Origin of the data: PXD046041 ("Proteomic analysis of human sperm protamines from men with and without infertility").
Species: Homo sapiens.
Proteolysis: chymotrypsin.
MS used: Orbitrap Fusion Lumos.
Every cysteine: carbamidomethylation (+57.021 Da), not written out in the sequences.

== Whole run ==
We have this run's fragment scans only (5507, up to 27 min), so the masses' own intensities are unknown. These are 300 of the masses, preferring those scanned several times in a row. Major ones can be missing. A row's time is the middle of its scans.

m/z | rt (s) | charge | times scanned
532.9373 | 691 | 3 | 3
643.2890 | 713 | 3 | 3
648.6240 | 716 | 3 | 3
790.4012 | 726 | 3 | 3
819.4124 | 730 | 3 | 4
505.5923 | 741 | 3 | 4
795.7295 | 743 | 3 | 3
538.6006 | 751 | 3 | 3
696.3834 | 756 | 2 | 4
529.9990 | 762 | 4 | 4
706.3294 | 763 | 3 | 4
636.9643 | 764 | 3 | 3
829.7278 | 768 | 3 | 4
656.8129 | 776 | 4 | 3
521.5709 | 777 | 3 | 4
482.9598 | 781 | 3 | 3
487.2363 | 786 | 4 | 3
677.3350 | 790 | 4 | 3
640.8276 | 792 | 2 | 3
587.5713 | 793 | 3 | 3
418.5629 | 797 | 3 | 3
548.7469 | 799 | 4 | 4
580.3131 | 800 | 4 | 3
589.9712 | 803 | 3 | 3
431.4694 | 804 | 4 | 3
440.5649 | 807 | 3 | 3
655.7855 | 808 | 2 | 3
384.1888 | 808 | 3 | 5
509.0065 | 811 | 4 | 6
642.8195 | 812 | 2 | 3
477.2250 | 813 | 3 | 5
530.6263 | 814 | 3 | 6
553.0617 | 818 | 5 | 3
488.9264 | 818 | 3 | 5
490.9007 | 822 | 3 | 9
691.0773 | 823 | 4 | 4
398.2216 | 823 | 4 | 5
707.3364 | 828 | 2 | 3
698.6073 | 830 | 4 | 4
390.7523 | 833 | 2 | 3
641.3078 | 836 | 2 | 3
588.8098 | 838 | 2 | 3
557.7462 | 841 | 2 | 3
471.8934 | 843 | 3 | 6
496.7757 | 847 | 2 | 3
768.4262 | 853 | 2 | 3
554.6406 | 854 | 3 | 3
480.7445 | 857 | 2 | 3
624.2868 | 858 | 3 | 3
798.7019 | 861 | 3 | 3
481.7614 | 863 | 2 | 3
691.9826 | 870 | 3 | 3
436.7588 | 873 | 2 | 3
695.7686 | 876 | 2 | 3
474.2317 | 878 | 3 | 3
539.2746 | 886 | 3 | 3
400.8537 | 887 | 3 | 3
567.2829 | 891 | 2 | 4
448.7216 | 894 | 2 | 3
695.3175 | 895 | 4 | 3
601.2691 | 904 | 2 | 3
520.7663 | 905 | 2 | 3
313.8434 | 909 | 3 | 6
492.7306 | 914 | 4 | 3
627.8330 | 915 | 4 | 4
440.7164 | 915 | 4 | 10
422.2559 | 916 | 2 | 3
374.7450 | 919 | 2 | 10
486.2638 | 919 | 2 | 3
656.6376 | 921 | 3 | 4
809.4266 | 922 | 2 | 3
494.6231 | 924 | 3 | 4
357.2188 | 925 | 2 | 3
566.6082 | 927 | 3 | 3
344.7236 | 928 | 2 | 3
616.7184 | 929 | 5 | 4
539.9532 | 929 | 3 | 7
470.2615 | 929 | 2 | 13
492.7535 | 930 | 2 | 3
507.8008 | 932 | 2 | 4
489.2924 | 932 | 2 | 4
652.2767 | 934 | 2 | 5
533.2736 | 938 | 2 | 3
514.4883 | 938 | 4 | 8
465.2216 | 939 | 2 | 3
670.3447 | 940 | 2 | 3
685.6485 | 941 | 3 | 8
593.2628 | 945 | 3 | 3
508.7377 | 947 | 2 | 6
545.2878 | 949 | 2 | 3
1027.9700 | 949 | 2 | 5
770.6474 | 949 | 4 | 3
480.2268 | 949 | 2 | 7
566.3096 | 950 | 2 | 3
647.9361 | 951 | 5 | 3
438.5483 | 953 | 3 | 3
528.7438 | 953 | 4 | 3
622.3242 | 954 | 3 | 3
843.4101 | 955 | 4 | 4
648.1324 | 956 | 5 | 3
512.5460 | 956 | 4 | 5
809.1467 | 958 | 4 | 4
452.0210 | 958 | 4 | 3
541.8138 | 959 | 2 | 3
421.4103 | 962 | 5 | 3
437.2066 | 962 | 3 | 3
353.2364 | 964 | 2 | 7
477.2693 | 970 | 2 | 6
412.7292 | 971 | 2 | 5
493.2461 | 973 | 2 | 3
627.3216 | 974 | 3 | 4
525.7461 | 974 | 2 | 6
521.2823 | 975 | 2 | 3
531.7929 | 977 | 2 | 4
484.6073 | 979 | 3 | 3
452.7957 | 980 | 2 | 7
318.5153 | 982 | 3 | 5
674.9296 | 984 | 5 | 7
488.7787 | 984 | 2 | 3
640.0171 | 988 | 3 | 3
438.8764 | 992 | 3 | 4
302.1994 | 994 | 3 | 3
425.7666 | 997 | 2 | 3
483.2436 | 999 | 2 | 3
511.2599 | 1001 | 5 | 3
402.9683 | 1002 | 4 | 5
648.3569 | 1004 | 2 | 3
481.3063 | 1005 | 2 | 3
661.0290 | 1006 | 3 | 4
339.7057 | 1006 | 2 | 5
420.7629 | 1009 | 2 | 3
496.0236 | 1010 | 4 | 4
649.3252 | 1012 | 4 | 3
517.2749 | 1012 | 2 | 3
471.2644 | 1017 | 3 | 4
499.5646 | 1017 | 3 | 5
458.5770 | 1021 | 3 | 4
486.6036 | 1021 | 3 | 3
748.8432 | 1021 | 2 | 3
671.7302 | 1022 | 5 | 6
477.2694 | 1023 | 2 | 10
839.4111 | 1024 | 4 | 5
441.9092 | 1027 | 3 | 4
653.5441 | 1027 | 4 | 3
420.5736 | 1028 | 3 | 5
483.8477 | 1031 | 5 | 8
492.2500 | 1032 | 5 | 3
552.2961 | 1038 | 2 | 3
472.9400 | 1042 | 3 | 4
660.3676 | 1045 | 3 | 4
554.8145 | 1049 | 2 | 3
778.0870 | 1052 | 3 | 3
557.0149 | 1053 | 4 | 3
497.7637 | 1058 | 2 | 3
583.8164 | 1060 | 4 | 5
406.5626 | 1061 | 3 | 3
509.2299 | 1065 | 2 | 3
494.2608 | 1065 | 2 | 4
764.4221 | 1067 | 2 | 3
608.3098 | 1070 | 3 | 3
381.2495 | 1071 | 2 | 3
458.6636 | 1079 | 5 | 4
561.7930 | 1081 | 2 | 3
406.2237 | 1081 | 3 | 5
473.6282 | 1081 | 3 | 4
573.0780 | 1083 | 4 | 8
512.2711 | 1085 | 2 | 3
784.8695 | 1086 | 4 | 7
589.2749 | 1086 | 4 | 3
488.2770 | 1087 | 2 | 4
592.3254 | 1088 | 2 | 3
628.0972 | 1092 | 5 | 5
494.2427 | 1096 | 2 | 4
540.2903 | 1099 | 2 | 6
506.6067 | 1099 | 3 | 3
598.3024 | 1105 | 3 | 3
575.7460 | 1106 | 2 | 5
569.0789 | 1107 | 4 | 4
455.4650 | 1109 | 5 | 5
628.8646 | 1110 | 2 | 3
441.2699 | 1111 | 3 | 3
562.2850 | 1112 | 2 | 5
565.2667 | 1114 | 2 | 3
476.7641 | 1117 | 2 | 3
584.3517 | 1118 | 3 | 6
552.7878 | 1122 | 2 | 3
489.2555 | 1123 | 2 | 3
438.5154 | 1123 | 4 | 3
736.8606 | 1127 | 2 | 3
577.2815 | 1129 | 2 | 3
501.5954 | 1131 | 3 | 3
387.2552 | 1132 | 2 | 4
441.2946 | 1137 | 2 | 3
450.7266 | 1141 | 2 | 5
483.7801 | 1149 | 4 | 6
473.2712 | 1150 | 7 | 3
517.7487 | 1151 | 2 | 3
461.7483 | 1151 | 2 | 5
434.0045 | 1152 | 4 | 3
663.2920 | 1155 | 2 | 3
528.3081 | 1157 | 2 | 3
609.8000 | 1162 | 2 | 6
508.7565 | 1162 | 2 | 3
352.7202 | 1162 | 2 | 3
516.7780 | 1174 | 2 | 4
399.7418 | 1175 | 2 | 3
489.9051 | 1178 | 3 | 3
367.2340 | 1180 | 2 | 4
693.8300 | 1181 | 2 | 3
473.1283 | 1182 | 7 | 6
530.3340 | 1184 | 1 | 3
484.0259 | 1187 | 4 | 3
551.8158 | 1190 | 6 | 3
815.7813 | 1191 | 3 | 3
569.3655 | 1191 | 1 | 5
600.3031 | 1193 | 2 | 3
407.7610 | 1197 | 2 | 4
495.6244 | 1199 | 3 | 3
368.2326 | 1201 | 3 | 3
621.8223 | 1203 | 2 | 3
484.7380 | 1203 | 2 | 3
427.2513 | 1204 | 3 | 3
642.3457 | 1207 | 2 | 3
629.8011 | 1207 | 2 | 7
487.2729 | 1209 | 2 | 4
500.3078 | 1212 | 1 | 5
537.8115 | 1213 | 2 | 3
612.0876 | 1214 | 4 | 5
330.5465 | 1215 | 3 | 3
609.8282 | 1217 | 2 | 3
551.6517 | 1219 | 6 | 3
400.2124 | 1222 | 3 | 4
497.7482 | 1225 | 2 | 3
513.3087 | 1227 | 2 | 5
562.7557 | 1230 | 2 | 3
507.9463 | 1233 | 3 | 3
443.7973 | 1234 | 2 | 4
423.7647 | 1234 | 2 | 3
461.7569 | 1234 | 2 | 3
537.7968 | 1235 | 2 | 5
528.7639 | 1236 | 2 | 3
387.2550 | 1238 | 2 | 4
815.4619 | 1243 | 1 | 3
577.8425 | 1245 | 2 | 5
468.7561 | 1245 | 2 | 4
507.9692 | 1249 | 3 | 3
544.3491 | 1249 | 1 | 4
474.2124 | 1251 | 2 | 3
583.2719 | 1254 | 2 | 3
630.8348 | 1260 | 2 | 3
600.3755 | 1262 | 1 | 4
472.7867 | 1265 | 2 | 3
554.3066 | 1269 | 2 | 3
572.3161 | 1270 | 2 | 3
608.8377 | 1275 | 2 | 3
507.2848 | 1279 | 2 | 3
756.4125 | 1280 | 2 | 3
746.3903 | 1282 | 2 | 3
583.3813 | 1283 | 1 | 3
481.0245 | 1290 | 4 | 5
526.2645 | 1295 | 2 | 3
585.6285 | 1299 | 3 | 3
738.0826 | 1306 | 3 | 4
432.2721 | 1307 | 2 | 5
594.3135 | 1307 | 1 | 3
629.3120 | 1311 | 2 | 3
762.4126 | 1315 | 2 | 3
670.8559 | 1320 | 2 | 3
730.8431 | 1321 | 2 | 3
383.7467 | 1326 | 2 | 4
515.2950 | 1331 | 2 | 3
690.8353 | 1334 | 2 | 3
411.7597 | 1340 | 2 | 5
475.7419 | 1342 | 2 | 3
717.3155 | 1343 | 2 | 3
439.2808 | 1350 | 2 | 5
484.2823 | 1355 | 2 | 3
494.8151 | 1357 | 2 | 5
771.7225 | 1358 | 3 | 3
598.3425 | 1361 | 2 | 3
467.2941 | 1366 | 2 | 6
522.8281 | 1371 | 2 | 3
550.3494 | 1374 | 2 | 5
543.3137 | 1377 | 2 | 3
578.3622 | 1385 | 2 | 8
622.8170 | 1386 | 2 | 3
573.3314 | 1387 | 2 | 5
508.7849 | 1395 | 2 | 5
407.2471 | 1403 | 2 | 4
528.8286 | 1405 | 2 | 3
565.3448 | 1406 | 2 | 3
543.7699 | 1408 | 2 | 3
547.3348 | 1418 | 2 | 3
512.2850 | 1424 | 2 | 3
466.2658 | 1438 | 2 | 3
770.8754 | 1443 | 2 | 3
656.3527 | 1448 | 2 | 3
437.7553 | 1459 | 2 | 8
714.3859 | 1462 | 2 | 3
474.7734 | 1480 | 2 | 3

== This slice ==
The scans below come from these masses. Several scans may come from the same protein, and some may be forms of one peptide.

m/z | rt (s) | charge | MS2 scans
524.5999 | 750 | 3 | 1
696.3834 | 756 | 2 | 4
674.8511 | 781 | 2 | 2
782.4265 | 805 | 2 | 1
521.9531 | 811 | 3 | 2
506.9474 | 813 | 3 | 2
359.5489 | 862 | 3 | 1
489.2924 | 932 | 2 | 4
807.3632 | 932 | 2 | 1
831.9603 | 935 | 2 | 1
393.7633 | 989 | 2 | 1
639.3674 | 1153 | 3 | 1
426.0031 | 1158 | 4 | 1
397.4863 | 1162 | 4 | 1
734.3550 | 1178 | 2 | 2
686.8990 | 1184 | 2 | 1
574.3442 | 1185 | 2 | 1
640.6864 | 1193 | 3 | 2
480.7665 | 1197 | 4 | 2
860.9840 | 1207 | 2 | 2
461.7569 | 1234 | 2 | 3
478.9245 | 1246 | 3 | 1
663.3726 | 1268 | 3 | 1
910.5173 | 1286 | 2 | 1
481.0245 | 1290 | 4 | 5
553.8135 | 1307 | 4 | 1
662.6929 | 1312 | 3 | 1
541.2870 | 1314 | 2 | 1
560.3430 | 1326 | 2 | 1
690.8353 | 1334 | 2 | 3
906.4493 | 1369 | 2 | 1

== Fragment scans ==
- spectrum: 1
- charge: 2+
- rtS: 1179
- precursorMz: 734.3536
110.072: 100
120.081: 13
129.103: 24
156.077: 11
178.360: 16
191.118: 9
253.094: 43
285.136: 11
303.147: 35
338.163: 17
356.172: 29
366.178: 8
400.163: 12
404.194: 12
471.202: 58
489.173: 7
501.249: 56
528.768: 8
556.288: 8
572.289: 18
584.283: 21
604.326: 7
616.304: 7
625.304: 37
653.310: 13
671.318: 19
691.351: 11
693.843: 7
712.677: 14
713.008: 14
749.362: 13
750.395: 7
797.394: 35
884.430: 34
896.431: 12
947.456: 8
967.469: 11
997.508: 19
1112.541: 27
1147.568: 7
Labelled peaks: imm H 110.072, imm F 120.081, a2 191.118, HD internal 253.094, y2-H2O 285.136, y2 303.147, b3-H2O 338.163, b3 356.172, HDI internal 366.178, FHD internal 400.163, y3 404.194, b4 471.202, y4 501.249, a5 556.288, y5 572.289, b5 584.283, y11-H2O++ 616.304, y11++ 625.304, b6-H2O 653.310, b6 671.318, y7 797.394, y8 884.430, b8 896.431, b9 967.469, y9 997.508, y10 1112.541, b11-H2O 1147.568
Call: AFHDISPQAPTHF, very strong

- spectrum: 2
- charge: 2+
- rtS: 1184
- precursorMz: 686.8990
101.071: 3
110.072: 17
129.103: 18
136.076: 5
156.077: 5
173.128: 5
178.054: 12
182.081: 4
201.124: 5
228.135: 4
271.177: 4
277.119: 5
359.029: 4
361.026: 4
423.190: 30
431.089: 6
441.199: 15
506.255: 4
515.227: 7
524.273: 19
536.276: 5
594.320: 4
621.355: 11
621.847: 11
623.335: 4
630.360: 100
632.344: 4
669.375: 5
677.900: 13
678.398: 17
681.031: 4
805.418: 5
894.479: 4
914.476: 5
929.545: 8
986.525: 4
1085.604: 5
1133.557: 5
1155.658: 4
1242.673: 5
Labelled peaks: imm Q 101.071, a2 173.128, b2 201.124, y2-NH3 271.177, b11++ 621.355, y11-NH3++ 621.847, y11++ 630.360, precursor-H2O++ 677.900, precursor-H2O++ isotope 678.398, y8 929.545, b9 986.525, b10 1085.604, y10-NH3 1155.658, y11-NH3 1242.673
Call: ISSREIQTAVRL, very strong

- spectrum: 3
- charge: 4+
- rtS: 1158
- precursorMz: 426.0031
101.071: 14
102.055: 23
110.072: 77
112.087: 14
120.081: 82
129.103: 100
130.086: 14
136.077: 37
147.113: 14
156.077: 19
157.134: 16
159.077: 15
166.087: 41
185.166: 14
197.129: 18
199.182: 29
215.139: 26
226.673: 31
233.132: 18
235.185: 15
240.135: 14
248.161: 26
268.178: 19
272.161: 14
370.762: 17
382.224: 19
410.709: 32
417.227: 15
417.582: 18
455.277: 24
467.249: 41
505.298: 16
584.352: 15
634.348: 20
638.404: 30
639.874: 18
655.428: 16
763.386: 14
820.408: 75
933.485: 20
Labelled peaks: imm E 102.055, imm R-NH3 112.087, y1-H2O 129.103, y1-NH3 130.086, y1 147.113, y2 248.161, b2-NH3 268.178, SAL internal 272.161, y7++ 410.709, y8++ 467.249, y4 505.298, y5 634.348, b6-NH3 638.404, b6 655.428, y6 763.386, y7 820.408, y8 933.485
Call: KRLVSALIGEEKETK, very strong

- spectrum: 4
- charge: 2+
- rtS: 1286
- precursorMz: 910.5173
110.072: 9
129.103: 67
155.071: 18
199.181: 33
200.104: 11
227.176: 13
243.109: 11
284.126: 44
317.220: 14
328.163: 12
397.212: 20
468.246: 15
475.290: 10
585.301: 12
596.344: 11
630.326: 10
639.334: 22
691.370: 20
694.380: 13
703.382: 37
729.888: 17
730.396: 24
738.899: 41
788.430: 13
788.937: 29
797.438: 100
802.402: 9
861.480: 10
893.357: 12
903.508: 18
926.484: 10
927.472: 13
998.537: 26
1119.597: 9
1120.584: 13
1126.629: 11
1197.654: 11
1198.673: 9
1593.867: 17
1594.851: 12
Labelled peaks: imm H 110.072, a2 199.181, b2 227.176, PGE internal 284.126, y3 317.220, LPGE internal 397.212, PGELA internal 468.246, y5 475.290, PGELAK internal 596.344, y7 691.370, y16-H2O++ 788.430, y16++ 797.438, y9 861.480, y10 998.537, y11 1126.629, y16 1593.867
Call: LLPGELAKHAVSEGTKAV, strong

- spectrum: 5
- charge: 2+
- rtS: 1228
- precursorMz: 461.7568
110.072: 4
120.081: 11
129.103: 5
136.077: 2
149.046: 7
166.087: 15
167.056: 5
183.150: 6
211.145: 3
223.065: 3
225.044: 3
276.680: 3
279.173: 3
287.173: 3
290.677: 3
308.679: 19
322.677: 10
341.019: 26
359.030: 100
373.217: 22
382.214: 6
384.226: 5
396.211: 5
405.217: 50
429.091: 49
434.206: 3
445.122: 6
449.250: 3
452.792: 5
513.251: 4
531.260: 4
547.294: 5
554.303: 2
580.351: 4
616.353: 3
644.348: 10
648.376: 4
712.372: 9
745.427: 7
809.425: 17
Labelled peaks: imm F 120.081, y1 166.087, a2 183.150, b2 211.145, y2 279.173, GTK internal 287.173, b6++ 322.677, y7-CH4SO++ 373.217, PGTK internal 384.226, y7-H2O++ 396.211, y7++ 405.217, GTKM(ox) internal 434.206, PGTKM(ox) internal 531.260, y4 554.303, b6-CH4SO 580.351, a6 616.353, b6 644.348, y6-CH4SO 648.376, y6 712.372, y7-CH4SO 745.427, y7 809.425
Call: IPGTKM(ox)IF, very strong

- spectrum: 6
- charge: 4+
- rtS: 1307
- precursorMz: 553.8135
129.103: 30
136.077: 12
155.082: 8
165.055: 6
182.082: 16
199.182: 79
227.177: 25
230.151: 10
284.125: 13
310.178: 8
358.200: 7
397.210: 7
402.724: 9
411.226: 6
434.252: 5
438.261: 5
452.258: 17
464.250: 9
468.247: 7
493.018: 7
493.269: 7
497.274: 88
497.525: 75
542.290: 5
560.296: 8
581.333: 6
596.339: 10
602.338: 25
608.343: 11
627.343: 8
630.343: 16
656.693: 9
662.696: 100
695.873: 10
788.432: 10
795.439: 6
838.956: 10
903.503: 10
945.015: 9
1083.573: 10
Labelled peaks: imm Y 136.077, PG internal 155.082, y1 182.082, a2 199.182, b2 227.177, TK internal 230.151, PGE internal 284.125, y2 310.178, LPGE internal 397.210, y3 411.226, y8++ 434.252, y13+++ 464.250, PGELA internal 468.247, y4-NH3 493.269, y19++++ 497.274, y19++++ isotope 497.525, y10++ 542.290, y5 581.333, PGELAK internal 596.339, y12++ 627.343, y18+++ 630.343, y19+++ 662.696, y13++ 695.873, y15++ 795.439, y18++ 945.015, y10 1083.573
Call: LLPGELAKHAVSEGTKAVTKY, very strong

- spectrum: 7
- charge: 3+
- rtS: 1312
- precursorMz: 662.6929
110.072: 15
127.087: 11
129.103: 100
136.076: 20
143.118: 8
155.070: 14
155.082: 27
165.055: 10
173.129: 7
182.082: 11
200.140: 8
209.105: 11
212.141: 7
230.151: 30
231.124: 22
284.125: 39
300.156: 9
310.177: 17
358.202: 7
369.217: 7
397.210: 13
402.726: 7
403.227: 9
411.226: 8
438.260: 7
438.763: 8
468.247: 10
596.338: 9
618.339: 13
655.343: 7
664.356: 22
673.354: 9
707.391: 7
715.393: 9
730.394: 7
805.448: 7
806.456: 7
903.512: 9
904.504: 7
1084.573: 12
Relative to scan 6, this peptide measures about 226.17 Da lighter. Shared peaks include scan 6's y1, y2 and y3.
Labelled peaks: imm H 110.072, a2 127.087, imm Y 136.076, b2 155.082, y1 182.082, AK internal 200.140, HA internal 209.105, TK-H2O internal 212.141, TK internal 230.151, b3 284.125, GEL internal 300.156, y2 310.177, b7-H2O++ 358.202, a4 369.217, b4 397.210, b8++ 402.726, y3 411.226, b5 468.247, b6 596.338, y12-H2O++ 618.339, b7-H2O 715.393, b9 903.512
Call: PGELAKHAVSEGTKAVTKY, very strong

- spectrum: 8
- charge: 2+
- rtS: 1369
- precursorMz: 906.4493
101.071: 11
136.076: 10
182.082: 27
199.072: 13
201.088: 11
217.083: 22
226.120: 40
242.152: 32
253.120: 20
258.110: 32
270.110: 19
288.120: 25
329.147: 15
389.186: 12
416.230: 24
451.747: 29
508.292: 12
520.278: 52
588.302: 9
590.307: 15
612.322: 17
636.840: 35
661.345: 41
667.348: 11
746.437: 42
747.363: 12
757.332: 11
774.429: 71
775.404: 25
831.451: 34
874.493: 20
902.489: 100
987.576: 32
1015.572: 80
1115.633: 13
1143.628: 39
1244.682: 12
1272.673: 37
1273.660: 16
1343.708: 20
Labelled peaks: imm Q 101.071, imm Y 136.076, y1 182.082, SE-H2O internal 199.072, EA internal 201.088, SE internal 217.083, LQ internal 242.152, y2 253.120, QE internal 258.110, EAS-H2O internal 270.110, EAS internal 288.120, QEA internal 329.147, b8++ 416.230, b9++ 451.747, b10++ 508.292, b5 590.307, b12++ 636.840, b6 661.345, a7 746.437, b7 774.429, b8 831.451, a9 874.493, b9 902.489, a10 987.576, b10 1015.572, a11 1115.633, b11 1143.628, a12 1244.682, b12 1272.673, b13 1343.708
Call: RFQSAAIGALQEASEAY, very strong

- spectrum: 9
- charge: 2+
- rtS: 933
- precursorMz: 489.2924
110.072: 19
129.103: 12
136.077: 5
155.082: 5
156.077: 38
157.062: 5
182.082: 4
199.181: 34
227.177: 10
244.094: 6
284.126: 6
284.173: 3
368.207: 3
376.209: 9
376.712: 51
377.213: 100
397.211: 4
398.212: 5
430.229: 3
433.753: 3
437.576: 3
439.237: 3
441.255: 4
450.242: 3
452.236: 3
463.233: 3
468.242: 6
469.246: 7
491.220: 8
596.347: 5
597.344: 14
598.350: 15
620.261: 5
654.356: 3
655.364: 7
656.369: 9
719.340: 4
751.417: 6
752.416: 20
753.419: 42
Against scan 4, this peptide measures about 842.45 Da lighter. Shared peaks include scan 4's b2. Moved by the same mass, divided by the ion's charge: scan 4's y11 to 284.173 (y2 here), y16 to 751.417 (y7 here), y16++ to 376.209 (y7++ here).
Labelled peaks: imm H 110.072, y1 156.077, a2 199.181, b2 227.177, PGE internal 284.126, y2 284.173, y7++ 376.209, LPGE internal 397.211, PGELAK internal 596.347, y5 597.344, y6 654.356, y7 751.417
Call: LLPGELAKH, very strong

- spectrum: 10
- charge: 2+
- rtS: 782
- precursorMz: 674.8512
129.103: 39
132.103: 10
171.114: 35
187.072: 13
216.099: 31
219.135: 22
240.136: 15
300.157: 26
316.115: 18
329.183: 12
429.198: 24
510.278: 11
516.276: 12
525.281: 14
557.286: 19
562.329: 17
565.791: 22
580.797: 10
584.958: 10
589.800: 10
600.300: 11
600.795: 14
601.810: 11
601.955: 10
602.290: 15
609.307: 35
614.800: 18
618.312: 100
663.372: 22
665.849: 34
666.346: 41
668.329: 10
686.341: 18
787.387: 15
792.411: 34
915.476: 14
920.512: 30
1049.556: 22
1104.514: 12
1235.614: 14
Labelled peaks: y1 132.103, b2 171.114, GE internal 187.072, SQ internal 216.099, y2 219.135, b3 300.157, GEE internal 316.115, y3-H2O 329.183, b4 429.198, y9-H2O++ 516.276, y9++ 525.281, y5 562.329, b10++ 565.791, y10-H2O++ 580.797, y10++ 589.800, b11-H2O++ 600.300, b11-NH3++ 600.795, b11++ 609.307, y11++ 618.312, y6 663.372, precursor-H2O++ 665.849, precursor-NH3++ 666.346, b6-H2O 668.329, b6 686.341, b7 787.387, y7 792.411, b8 915.476, y8 920.512, y9 1049.556, y11 1235.614
Call: IGEEKETKSQSL, very strong

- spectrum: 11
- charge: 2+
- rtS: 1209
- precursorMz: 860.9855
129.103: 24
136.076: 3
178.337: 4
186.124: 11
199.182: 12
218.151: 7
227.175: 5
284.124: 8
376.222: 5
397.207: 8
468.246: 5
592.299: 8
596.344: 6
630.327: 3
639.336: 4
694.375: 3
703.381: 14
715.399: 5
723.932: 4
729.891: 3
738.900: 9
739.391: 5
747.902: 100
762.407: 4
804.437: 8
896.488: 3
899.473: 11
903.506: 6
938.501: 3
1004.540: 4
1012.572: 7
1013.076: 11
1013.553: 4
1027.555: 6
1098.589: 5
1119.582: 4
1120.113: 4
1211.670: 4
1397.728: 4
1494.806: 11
Against scan 4, this peptide measures about 99.06 Da lighter. Shared peaks include scan 4's b2. Moved by the same mass: that scan's y3 to 218.151 (y2 here), y5 to 376.222 (y4 here), y7 to 592.299 (y6 here), y9 to 762.407 (y8 here), y10 to 899.473 (y9 here).
Labelled peaks: a2 199.182, y2 218.151, b2 227.175, PGE internal 284.124, y4 376.222, LPGE internal 397.207, PGELA internal 468.246, y6 592.299, PGELAK internal 596.344, y15-H2O++ 738.900, y15-NH3++ 739.391, y15++ 747.902, y8 762.407, y16++ 804.437, y9 899.473, y10 1027.555, y11 1098.589, y12 1211.670, y14 1397.728, y15 1494.806
Call: LLPGELAKHAVSEGTKA, very strong

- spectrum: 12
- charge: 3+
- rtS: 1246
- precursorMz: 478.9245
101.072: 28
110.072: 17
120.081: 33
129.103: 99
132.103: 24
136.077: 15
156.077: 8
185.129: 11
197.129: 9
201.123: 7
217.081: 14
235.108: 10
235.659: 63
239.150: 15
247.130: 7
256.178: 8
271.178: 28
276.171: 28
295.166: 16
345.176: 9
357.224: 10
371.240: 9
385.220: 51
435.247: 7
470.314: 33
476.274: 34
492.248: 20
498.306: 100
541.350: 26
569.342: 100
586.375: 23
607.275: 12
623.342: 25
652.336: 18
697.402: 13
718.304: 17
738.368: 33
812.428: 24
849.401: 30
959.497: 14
Labelled peaks: imm Q 101.072, imm F 120.081, y1 132.103, IA internal 185.129, TD internal 217.081, b2-NH3 239.150, y2 247.130, b2 256.178, b5-H2O++ 276.171, KTD internal 345.176, a3 357.224, b3 385.220, y4 476.274, DFKT internal 492.248, b4 498.306, a5 541.350, b5 569.342, y5 623.342, b11++ 652.336, b6 697.402, y6 738.368, b7 812.428, y7-NH3 849.401, b8 959.497
Call: VREIAQDFKTDL, very strong

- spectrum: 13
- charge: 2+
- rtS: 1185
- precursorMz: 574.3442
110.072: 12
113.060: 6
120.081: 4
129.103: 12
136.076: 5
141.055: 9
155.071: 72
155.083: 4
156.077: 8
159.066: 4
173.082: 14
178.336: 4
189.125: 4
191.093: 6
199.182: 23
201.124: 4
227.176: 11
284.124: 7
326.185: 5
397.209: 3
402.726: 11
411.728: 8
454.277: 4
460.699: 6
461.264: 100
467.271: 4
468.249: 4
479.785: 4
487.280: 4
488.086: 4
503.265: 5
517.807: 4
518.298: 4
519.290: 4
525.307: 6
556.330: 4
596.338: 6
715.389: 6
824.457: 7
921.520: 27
Against scan 9, this peptide measures about 170.10 Da heavier. The peaks in common include scan 9's b2. Moved by the same mass, divided by the ion's charge: that scan's y1 to 326.185 (y3 here), y2 to 454.277 (y4 here), y6 to 824.457 (y8 here), y7 to 921.520 (y9 here), y7++ to 461.264 (y9++ here).
Labelled peaks: imm H 110.072, PG internal 155.083, y2 189.125, a2 199.182, b2 227.176, PGE internal 284.124, y3 326.185, LPGE internal 397.209, y4 454.277, y9++ 461.264, PGELA internal 468.249, y10++ 517.807, y8 824.457, y9 921.520
Call: LLPGELAKHAV, very strong

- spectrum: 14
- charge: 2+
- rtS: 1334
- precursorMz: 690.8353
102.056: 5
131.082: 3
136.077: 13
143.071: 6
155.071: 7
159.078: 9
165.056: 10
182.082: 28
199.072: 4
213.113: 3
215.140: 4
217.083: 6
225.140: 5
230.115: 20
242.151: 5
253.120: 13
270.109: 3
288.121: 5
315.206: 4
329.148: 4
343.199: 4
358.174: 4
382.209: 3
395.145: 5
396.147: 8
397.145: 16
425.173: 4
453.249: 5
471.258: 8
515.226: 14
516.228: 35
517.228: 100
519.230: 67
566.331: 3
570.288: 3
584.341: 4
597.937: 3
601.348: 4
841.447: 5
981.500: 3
Against scan 8, this peptide measures about 431.23 Da lighter. Shared peaks include scan 8's y1 and y2. Shifted by that mass: that scan's b5 to 159.078 (b2 here), b6 to 230.115 (b3 here), b7 to 343.199 (b4 here), b9 to 471.258 (b6 here), b10 to 584.341 (b7 here).
Labelled peaks: imm E 102.056, a2 131.082, imm Y 136.077, b2 159.078, y1 182.082, b3 230.115, AIG internal 242.151, y2 253.120, EAS-H2O internal 270.109, EAS internal 288.121, a4 315.206, QEA internal 329.148, b4 343.199, b5-H2O 382.209, b6-H2O 453.249, b6 471.258, b7-H2O 566.331, b7 584.341, b9 841.447, b11-H2O 981.500
Call: SAAIGALQEASEAY, very strong

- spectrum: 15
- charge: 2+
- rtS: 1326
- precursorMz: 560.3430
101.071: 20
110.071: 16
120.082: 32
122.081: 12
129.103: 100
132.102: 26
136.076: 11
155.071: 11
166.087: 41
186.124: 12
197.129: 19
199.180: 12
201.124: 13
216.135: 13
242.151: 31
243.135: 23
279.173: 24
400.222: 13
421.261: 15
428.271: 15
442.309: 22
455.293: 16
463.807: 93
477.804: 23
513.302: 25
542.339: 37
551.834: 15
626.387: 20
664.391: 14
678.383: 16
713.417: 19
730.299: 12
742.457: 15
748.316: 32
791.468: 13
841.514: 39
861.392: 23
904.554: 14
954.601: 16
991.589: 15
Labelled peaks: imm F 120.082, y1 166.087, b2 216.135, y2 279.173, GKDV internal 400.222, b8++ 421.261, b4 442.309, b9++ 477.804, precursor-NH3++ 551.834, y6 678.383, b7 742.457, y7 791.468, b8 841.514, y8 904.554, b9 954.601, y9 991.589
Call: KSLLGKDVLF, very strong

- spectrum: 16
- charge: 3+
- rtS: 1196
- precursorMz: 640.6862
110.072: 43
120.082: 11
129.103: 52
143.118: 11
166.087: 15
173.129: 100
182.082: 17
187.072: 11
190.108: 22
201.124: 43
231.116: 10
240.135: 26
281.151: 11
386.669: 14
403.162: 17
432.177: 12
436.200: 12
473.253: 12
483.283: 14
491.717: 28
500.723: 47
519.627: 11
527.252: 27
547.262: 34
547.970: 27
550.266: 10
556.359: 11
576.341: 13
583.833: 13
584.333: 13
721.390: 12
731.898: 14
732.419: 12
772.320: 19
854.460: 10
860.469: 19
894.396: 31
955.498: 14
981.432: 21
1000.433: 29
Labelled peaks: imm H 110.072, imm F 120.082, y1 166.087, a2 173.129, b2 201.124, y4 473.253, b9++ 483.283, y14++ 731.898, y8 854.460, y16++ 860.469, y9 955.498
Call: TVEKGGKHKTGPNLHGLF, strong

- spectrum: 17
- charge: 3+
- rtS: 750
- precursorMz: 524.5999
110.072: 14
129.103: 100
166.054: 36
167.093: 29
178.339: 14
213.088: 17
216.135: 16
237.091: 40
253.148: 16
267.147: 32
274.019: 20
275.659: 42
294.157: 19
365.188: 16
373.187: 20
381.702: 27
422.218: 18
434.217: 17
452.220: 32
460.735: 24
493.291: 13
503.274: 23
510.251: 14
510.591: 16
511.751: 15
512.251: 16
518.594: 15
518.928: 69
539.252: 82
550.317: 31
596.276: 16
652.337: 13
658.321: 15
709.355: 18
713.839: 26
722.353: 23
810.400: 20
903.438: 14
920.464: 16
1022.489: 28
Labelled peaks: imm H 110.072, y9++ 434.217, b4 493.291, precursor-H2O+++ 518.594, precursor-NH3+++ 518.928, y6 596.276, y13++ 658.321, y7 709.355, y14-NH3++ 713.839, y14++ 722.353
Call: KQVHPDTGISSKAM(ox)G, strong

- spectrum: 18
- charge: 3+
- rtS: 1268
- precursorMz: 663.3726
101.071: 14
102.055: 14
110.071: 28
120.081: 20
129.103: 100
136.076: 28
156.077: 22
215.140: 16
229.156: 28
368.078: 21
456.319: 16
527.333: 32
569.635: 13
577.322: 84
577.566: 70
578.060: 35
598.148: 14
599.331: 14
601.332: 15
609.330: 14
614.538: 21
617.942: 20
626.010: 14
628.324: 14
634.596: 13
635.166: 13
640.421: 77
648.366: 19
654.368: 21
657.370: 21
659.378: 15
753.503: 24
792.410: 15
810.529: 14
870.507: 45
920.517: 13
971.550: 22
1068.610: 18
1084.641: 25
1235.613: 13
Relative to scan 10, the neutral mass is about 639.41 Da heavier. Recurring here: scan 10's y7, y8 and y11. Moved by the same mass: that scan's b2 to 810.529 (b8 here), b4 to 1068.610 (b10 here).
Labelled peaks: imm Q 101.071, imm E 102.055, b5 527.333, b6 640.421, b12-H2O++ 654.368, precursor-H2O+++ 657.370, b7 753.503, y7 792.410, b8 810.529, y8 920.517, b10 1068.610, y11 1235.613
Call: RLVSALIGEEKETKSQSL, strong

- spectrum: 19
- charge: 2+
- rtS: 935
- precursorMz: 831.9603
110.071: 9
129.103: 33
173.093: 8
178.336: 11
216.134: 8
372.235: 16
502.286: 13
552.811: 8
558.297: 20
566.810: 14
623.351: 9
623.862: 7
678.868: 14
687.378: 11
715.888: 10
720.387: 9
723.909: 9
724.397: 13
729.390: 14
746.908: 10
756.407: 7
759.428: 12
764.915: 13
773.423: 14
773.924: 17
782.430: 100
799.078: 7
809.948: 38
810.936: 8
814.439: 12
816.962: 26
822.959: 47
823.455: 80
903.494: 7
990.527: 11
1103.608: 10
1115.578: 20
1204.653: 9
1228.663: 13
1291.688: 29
Labelled peaks: TA internal 173.093, b2 216.134, b3 372.235, b9++ 502.286, b10-NH3++ 558.297, b10++ 566.810, b11++ 623.351, b12-NH3++ 678.868, b12++ 687.378, y13-NH3++ 715.888, y13++ 724.397, b13-NH3++ 729.390, b14-NH3++ 764.915, b14++ 773.423, b14++ isotope 773.924, precursor-H2O++ 822.959, precursor-NH3++ 823.455, y8 903.494, y9 990.527, y10 1103.608, b10-NH3 1115.578, y11 1204.653, b11-NH3 1228.663, y12 1291.688
Call: SKRSTISSREIQTAV, very strong

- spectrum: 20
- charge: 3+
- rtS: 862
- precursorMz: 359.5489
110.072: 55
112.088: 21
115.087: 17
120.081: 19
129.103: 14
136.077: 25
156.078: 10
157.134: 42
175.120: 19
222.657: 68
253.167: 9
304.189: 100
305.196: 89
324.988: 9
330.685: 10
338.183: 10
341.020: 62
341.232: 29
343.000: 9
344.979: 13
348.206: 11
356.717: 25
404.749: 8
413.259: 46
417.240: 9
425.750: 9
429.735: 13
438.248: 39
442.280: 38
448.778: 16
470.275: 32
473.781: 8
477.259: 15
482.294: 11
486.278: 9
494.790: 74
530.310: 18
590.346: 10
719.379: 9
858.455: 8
Labelled peaks: imm R-NH3 112.088, imm Y 136.077, a2 157.134, y4++ 304.189, y2 338.183, b3 341.232, y6-NH3++ 438.248, a4 442.280, b4 470.275, y3-NH3 477.259, y7-NH3++ 494.790, y4-NH3 590.346, y5-NH3 719.379
Call: ALREIRRY, weak

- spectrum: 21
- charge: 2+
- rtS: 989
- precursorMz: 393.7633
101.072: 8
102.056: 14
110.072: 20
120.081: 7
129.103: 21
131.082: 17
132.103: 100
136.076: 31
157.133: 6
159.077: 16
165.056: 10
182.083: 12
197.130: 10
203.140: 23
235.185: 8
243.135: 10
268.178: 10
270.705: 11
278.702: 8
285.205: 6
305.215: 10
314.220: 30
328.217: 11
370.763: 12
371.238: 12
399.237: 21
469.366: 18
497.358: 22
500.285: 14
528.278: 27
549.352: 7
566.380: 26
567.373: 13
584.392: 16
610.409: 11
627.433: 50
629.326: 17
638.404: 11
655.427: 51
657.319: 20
Labelled peaks: y1 132.103, y2 203.140, b2-NH3 268.178, b2 285.205, b6++ 328.217, a4 469.366, b4 497.358, b5-H2O 566.380, b5 584.392, a6 627.433, b6-NH3 638.404, b6 655.427
Call: KRLVSAL, very strong

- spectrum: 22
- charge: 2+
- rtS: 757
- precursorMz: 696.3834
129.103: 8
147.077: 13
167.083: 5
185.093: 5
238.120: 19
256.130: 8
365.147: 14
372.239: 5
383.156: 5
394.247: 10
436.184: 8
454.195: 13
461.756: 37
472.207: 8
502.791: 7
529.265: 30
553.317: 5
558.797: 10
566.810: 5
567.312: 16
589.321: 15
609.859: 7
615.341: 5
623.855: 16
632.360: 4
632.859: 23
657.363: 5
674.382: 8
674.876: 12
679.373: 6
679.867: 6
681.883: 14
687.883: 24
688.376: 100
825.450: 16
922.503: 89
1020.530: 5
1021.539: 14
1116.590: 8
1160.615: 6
Labelled peaks: y1 147.077, b3 372.239, b10++ 566.810, precursor-NH3++ 687.883, y9 1020.530
Call: SKRSTISSREIQ, weak

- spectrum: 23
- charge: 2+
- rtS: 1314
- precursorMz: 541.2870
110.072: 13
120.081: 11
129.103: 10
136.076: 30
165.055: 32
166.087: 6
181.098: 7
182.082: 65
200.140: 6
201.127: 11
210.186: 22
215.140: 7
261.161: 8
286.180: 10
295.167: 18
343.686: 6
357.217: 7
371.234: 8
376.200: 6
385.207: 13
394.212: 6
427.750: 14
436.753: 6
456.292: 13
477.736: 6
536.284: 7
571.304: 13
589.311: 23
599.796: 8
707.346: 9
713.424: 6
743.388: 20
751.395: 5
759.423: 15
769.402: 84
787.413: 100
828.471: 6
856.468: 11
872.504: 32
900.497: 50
Labelled peaks: imm F 120.081, imm Y 136.076, y1 182.082, a2 201.127, TI internal 215.140, y2 295.167, b6++ 343.686, b7-H2O++ 385.207, b7++ 394.212, b5-H2O 571.304, b5 589.311, a7 759.423, b7-H2O 769.402, b7 787.413, a8 872.504, b8 900.497
Call: EVRGFPTIY, very strong

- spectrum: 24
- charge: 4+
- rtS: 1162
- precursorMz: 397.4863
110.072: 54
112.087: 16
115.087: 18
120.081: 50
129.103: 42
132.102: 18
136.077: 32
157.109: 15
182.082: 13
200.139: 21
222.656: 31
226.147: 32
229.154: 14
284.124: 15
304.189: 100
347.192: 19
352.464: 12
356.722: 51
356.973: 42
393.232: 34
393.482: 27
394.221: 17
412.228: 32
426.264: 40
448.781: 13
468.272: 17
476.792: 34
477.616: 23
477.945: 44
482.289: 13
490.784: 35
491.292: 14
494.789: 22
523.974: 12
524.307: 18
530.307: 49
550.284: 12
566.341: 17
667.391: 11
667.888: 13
Labelled peaks: imm R-NH3 112.087, imm Y 136.077, y1 182.082, y4++ 304.189, precursor-NH3++++ 393.232, precursor-NH3++++ isotope 393.482, b4-H2O 394.221, b4 412.228, b8++ 426.264, y12+++ 477.616, b9++ 490.784, y7-NH3++ 494.789, y8-NH3++ 530.307, y11++ 667.391, y11++ isotope 667.888
Call: RPGTVALREIRRY, very strong

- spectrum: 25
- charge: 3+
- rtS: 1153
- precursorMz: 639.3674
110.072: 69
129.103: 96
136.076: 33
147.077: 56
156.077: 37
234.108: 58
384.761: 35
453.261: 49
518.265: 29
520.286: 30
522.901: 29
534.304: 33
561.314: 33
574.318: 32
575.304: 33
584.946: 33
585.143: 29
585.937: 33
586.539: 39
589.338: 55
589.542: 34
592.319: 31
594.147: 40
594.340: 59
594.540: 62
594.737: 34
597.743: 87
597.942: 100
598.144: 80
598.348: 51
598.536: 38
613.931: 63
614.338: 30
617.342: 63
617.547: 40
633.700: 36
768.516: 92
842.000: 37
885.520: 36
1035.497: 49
Labelled peaks: y1 147.077, y2 234.108, b7++ 384.761, y9++ 518.265, precursor-NH3+++ 633.700, b7 768.516, b15++ 842.000, b16++ 885.520, y9 1035.497
Call: KRLVSALIGEEKETKSQ, strong

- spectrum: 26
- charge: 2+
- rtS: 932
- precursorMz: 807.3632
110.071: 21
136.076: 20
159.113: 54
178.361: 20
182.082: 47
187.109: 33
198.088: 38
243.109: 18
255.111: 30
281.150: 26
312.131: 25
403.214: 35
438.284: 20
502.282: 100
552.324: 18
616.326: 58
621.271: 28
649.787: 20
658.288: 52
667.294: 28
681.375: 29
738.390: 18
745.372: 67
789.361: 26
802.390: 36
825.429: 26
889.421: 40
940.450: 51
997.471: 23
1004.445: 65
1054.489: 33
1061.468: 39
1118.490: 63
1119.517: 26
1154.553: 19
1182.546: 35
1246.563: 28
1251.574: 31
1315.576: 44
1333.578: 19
Labelled peaks: imm Y 136.076, SV-CO internal 159.113, y1 182.082, SV internal 187.109, GGQ internal 243.109, y2 281.150, b3 403.214, b4-CH4SO 438.284, b4 502.282, b5-CH4SO 552.324, b5 616.326, b13-H2O++ 658.288, b13++ 667.294, b6-CH4SO 681.375, b7-CH4SO 738.390, b6 745.372, b7 802.390, b8-CH4SO 825.429, b8 889.421, b9-CH4SO 940.450, b10-CH4SO 997.471, b9 1004.445, b11-CH4SO 1054.489, b10 1061.468, b11 1118.490, b12-CH4SO 1182.546, b12 1246.563, b13-H2O 1315.576, b13 1333.578
Call: RM(ox)VVNEGSDGGQSVY, very strong

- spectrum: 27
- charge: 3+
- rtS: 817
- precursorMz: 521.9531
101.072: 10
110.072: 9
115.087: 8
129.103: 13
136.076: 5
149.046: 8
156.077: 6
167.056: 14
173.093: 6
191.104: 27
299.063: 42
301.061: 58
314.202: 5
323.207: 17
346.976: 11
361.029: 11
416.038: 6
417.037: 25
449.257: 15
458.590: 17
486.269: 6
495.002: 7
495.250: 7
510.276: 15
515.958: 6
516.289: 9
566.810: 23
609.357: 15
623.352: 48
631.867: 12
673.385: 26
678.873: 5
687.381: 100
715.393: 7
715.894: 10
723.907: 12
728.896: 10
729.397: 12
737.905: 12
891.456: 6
Against scan 19, this peptide measures about 99.07 Da lighter. Shared peaks include that scan's b10++, b11++ and b12++. Moved by the same mass: scan 19's y9 to 891.456 (y8 here).
Labelled peaks: imm Q 101.072, y2-H2O 173.093, y2 191.104, SREI internal 486.269, b10++ 566.810, b11++ 623.352, b12-NH3++ 678.873, b12++ 687.381, b13-H2O++ 728.896, b13-NH3++ 729.397, b13++ 737.905, y8 891.456
Call: SKRSTISSREIQTA, strong

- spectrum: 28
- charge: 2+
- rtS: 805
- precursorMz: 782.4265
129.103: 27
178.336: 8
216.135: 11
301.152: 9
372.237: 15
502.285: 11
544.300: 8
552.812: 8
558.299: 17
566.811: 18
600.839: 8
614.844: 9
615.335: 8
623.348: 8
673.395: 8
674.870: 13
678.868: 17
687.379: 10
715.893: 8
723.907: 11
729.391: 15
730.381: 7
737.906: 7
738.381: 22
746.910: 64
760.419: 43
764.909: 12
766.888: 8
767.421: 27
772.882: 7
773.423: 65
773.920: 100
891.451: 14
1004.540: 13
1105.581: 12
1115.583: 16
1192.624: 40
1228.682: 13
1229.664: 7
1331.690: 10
Same neutral mass as scan 27, at another charge and at about the same time. Recurring here: that scan's b10++, b11++, b12++, b13++ and y8.
Labelled peaks: b2 216.135, y3-H2O 301.152, b3 372.237, b9++ 502.285, y10-H2O++ 544.300, b10-NH3++ 558.299, b10++ 566.811, b11-NH3++ 614.844, b11++ 623.348, b6 673.395, y12++ 674.870, b12-NH3++ 678.868, b12++ 687.379, b13-NH3++ 729.391, b13++ 737.906, b7 760.419, precursor-H2O++ 773.423, precursor-NH3++ 773.920, y8 891.451, y9 1004.540, y10 1105.581, b10-NH3 1115.583, y11 1192.624, b11-NH3 1228.682, y12-NH3 1331.690
Call: SKRSTISSREIQTA, very strong

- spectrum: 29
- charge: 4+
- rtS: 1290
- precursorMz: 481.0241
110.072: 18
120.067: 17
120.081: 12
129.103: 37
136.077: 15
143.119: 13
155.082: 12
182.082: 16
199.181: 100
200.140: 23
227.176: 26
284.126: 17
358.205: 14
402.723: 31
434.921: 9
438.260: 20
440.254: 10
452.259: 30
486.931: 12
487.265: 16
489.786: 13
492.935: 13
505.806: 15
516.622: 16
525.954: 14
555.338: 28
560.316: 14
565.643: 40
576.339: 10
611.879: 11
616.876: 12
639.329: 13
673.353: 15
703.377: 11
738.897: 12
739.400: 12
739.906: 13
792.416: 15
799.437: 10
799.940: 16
Against scan 4, the neutral mass is about 101.05 Da heavier. The peaks in common include scan 4's b2. Moved by the same mass: that scan's y5 to 576.339 (y6 here), y7 to 792.416 (y8 here).
Labelled peaks: imm H 110.072, y1 120.067, a2 199.181, b2 227.176, PGE internal 284.126, y17+++ 565.643, y6 576.339, y8 792.416, y16++ 799.437, y16++ isotope 799.940
Call: LLPGELAKHAVSEGTKAVT, strong

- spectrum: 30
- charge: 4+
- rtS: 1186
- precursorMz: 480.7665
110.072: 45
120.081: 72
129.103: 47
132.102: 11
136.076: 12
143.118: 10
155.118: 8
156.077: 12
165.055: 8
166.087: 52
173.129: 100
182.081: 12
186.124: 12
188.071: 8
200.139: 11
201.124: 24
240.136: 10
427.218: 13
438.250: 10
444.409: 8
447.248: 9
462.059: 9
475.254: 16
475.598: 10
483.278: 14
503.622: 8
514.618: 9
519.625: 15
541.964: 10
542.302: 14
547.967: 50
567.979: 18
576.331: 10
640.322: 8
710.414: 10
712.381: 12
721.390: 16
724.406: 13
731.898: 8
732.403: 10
Same neutral mass as scan 16, at another charge and at about the same time. Recurring here: that scan's b2, b9++, y1 and y14++.
Labelled peaks: imm H 110.072, imm F 120.081, y1 166.087, a2 173.129, KG internal 186.124, b2 201.124, b9++ 483.278, y10++ 542.302, b16+++ 547.967, b14++ 724.406, y14++ 731.898, y14++ isotope 732.403
Call: TVEKGGKHKTGPNLHGLF, strong

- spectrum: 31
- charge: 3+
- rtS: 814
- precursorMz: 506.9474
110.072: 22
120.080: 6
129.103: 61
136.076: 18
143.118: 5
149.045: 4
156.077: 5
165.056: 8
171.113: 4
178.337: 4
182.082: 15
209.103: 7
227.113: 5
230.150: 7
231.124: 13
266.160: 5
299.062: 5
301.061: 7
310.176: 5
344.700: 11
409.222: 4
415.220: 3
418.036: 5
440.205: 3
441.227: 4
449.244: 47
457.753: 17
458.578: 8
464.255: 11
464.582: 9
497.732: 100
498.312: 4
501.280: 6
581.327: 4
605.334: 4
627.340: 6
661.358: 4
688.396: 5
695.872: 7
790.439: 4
Compared with scan 6, this peptide measures about 693.40 Da lighter. The peaks in common include that scan's y1, y2, y5, y12++ and y13++.
Labelled peaks: imm H 110.072, imm Y 136.076, y1 182.082, b2 266.160, y2 310.176, precursor-NH3+++ 501.280, y5 581.327, b12++ 605.334, y12++ 627.340, y13++ 695.872
Call: KHAVSEGTKAVTKY, strong

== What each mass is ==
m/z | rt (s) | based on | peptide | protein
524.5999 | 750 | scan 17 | KQVHPDTGISSKAM(ox)G | H2BC13 (or a close relative)
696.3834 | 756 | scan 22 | SKRSTISSREIQ (only a guess) | H2BC1, if the peptide is right
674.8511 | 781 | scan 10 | IGEEKETKSQSL | AKAP4
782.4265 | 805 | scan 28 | SKRSTISSREIQTA | H2BC1
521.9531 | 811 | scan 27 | SKRSTISSREIQTA | H2BC1
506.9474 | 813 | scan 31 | KHAVSEGTKAVTKY | H2BC1 (or a close relative)
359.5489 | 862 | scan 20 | ALREIRRY (uncertain) | H3-3A (or a close relative), if the peptide is right
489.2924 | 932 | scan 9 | LLPGELAKH | H2BC1 (or a close relative)
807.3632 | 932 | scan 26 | RM(ox)VVNEGSDGGQSVY | HINT1
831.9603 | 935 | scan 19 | SKRSTISSREIQTAV | H2BC1
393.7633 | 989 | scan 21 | KRLVSAL | AKAP4
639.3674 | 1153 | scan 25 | KRLVSALIGEEKETKSQ | AKAP4
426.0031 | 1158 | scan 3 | KRLVSALIGEEKETK | AKAP4
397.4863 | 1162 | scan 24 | RPGTVALREIRRY | H3-3A (or a close relative)
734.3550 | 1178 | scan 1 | AFHDISPQAPTHF | HINT1
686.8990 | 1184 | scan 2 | ISSREIQTAVRL | H2BC1
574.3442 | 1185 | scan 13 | LLPGELAKHAV | H2BC1 (or a close relative)
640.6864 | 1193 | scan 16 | TVEKGGKHKTGPNLHGLF | CYCS
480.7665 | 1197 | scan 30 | TVEKGGKHKTGPNLHGLF | CYCS
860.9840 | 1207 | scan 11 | LLPGELAKHAVSEGTKA | H2BC1 (or a close relative)
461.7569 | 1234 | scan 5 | IPGTKM(ox)IF | CYCS
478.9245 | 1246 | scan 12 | VREIAQDFKTDL | H3-3A (or a close relative)
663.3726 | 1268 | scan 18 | RLVSALIGEEKETKSQSL | AKAP4
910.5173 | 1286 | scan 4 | LLPGELAKHAVSEGTKAV | H2BC1 (or a close relative)
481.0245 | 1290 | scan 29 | LLPGELAKHAVSEGTKAVT | H2BC1 (or a close relative)
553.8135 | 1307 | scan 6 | LLPGELAKHAVSEGTKAVTKY | H2BC1 (or a close relative)
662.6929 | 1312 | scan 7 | PGELAKHAVSEGTKAVTKY | H2BC1 (or a close relative)
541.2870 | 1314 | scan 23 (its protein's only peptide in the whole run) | EVRGFPTIY | PDIA3 (rests on one peptide)
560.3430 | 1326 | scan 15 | KSLLGKDVLF | PGK2 (or a close relative)
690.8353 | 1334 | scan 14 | SAAIGALQEASEAY | H3-3A (or a close relative)
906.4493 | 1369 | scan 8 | RFQSAAIGALQEASEAY | H3-3A (or a close relative)

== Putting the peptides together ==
- Scans 1 and 26: 2 peptides of Adenosine 5'-monophosphoramidase HINT1 (HINT1, P49773). These scans cover residues 40-52 and 95-109 of its 126 residues.
- Scans 2, 4, 6, 7, 9, 11, 13, 19, 27, 28, 29 and 31: 11 peptides of Histone H2B type 1-A (H2BC1, Q96A08). These scans cover residues 86-123 of its 127 residues. 8 of the peptides could also come from a close relative. Scan 22 may belong here too.
- Scans 3, 10, 18, 21 and 25: 5 peptides of A-kinase anchor protein 4 (AKAP4, Q5JQC9). These scans cover residues 428-446 of its 854 residues.
- Scans 5, 16 and 30: 2 peptides of Cytochrome c (CYCS, P99999). These scans cover residues 20-37 and 76-83 of its 105 residues.
- Scans 8, 12, 14 and 24: 4 peptides of Histone H3.3 (H3-3A, P84243). These scans cover residues 43-55 and 72-100 of its 136 residues. Each could also come from a close relative. Scan 20 may belong here too.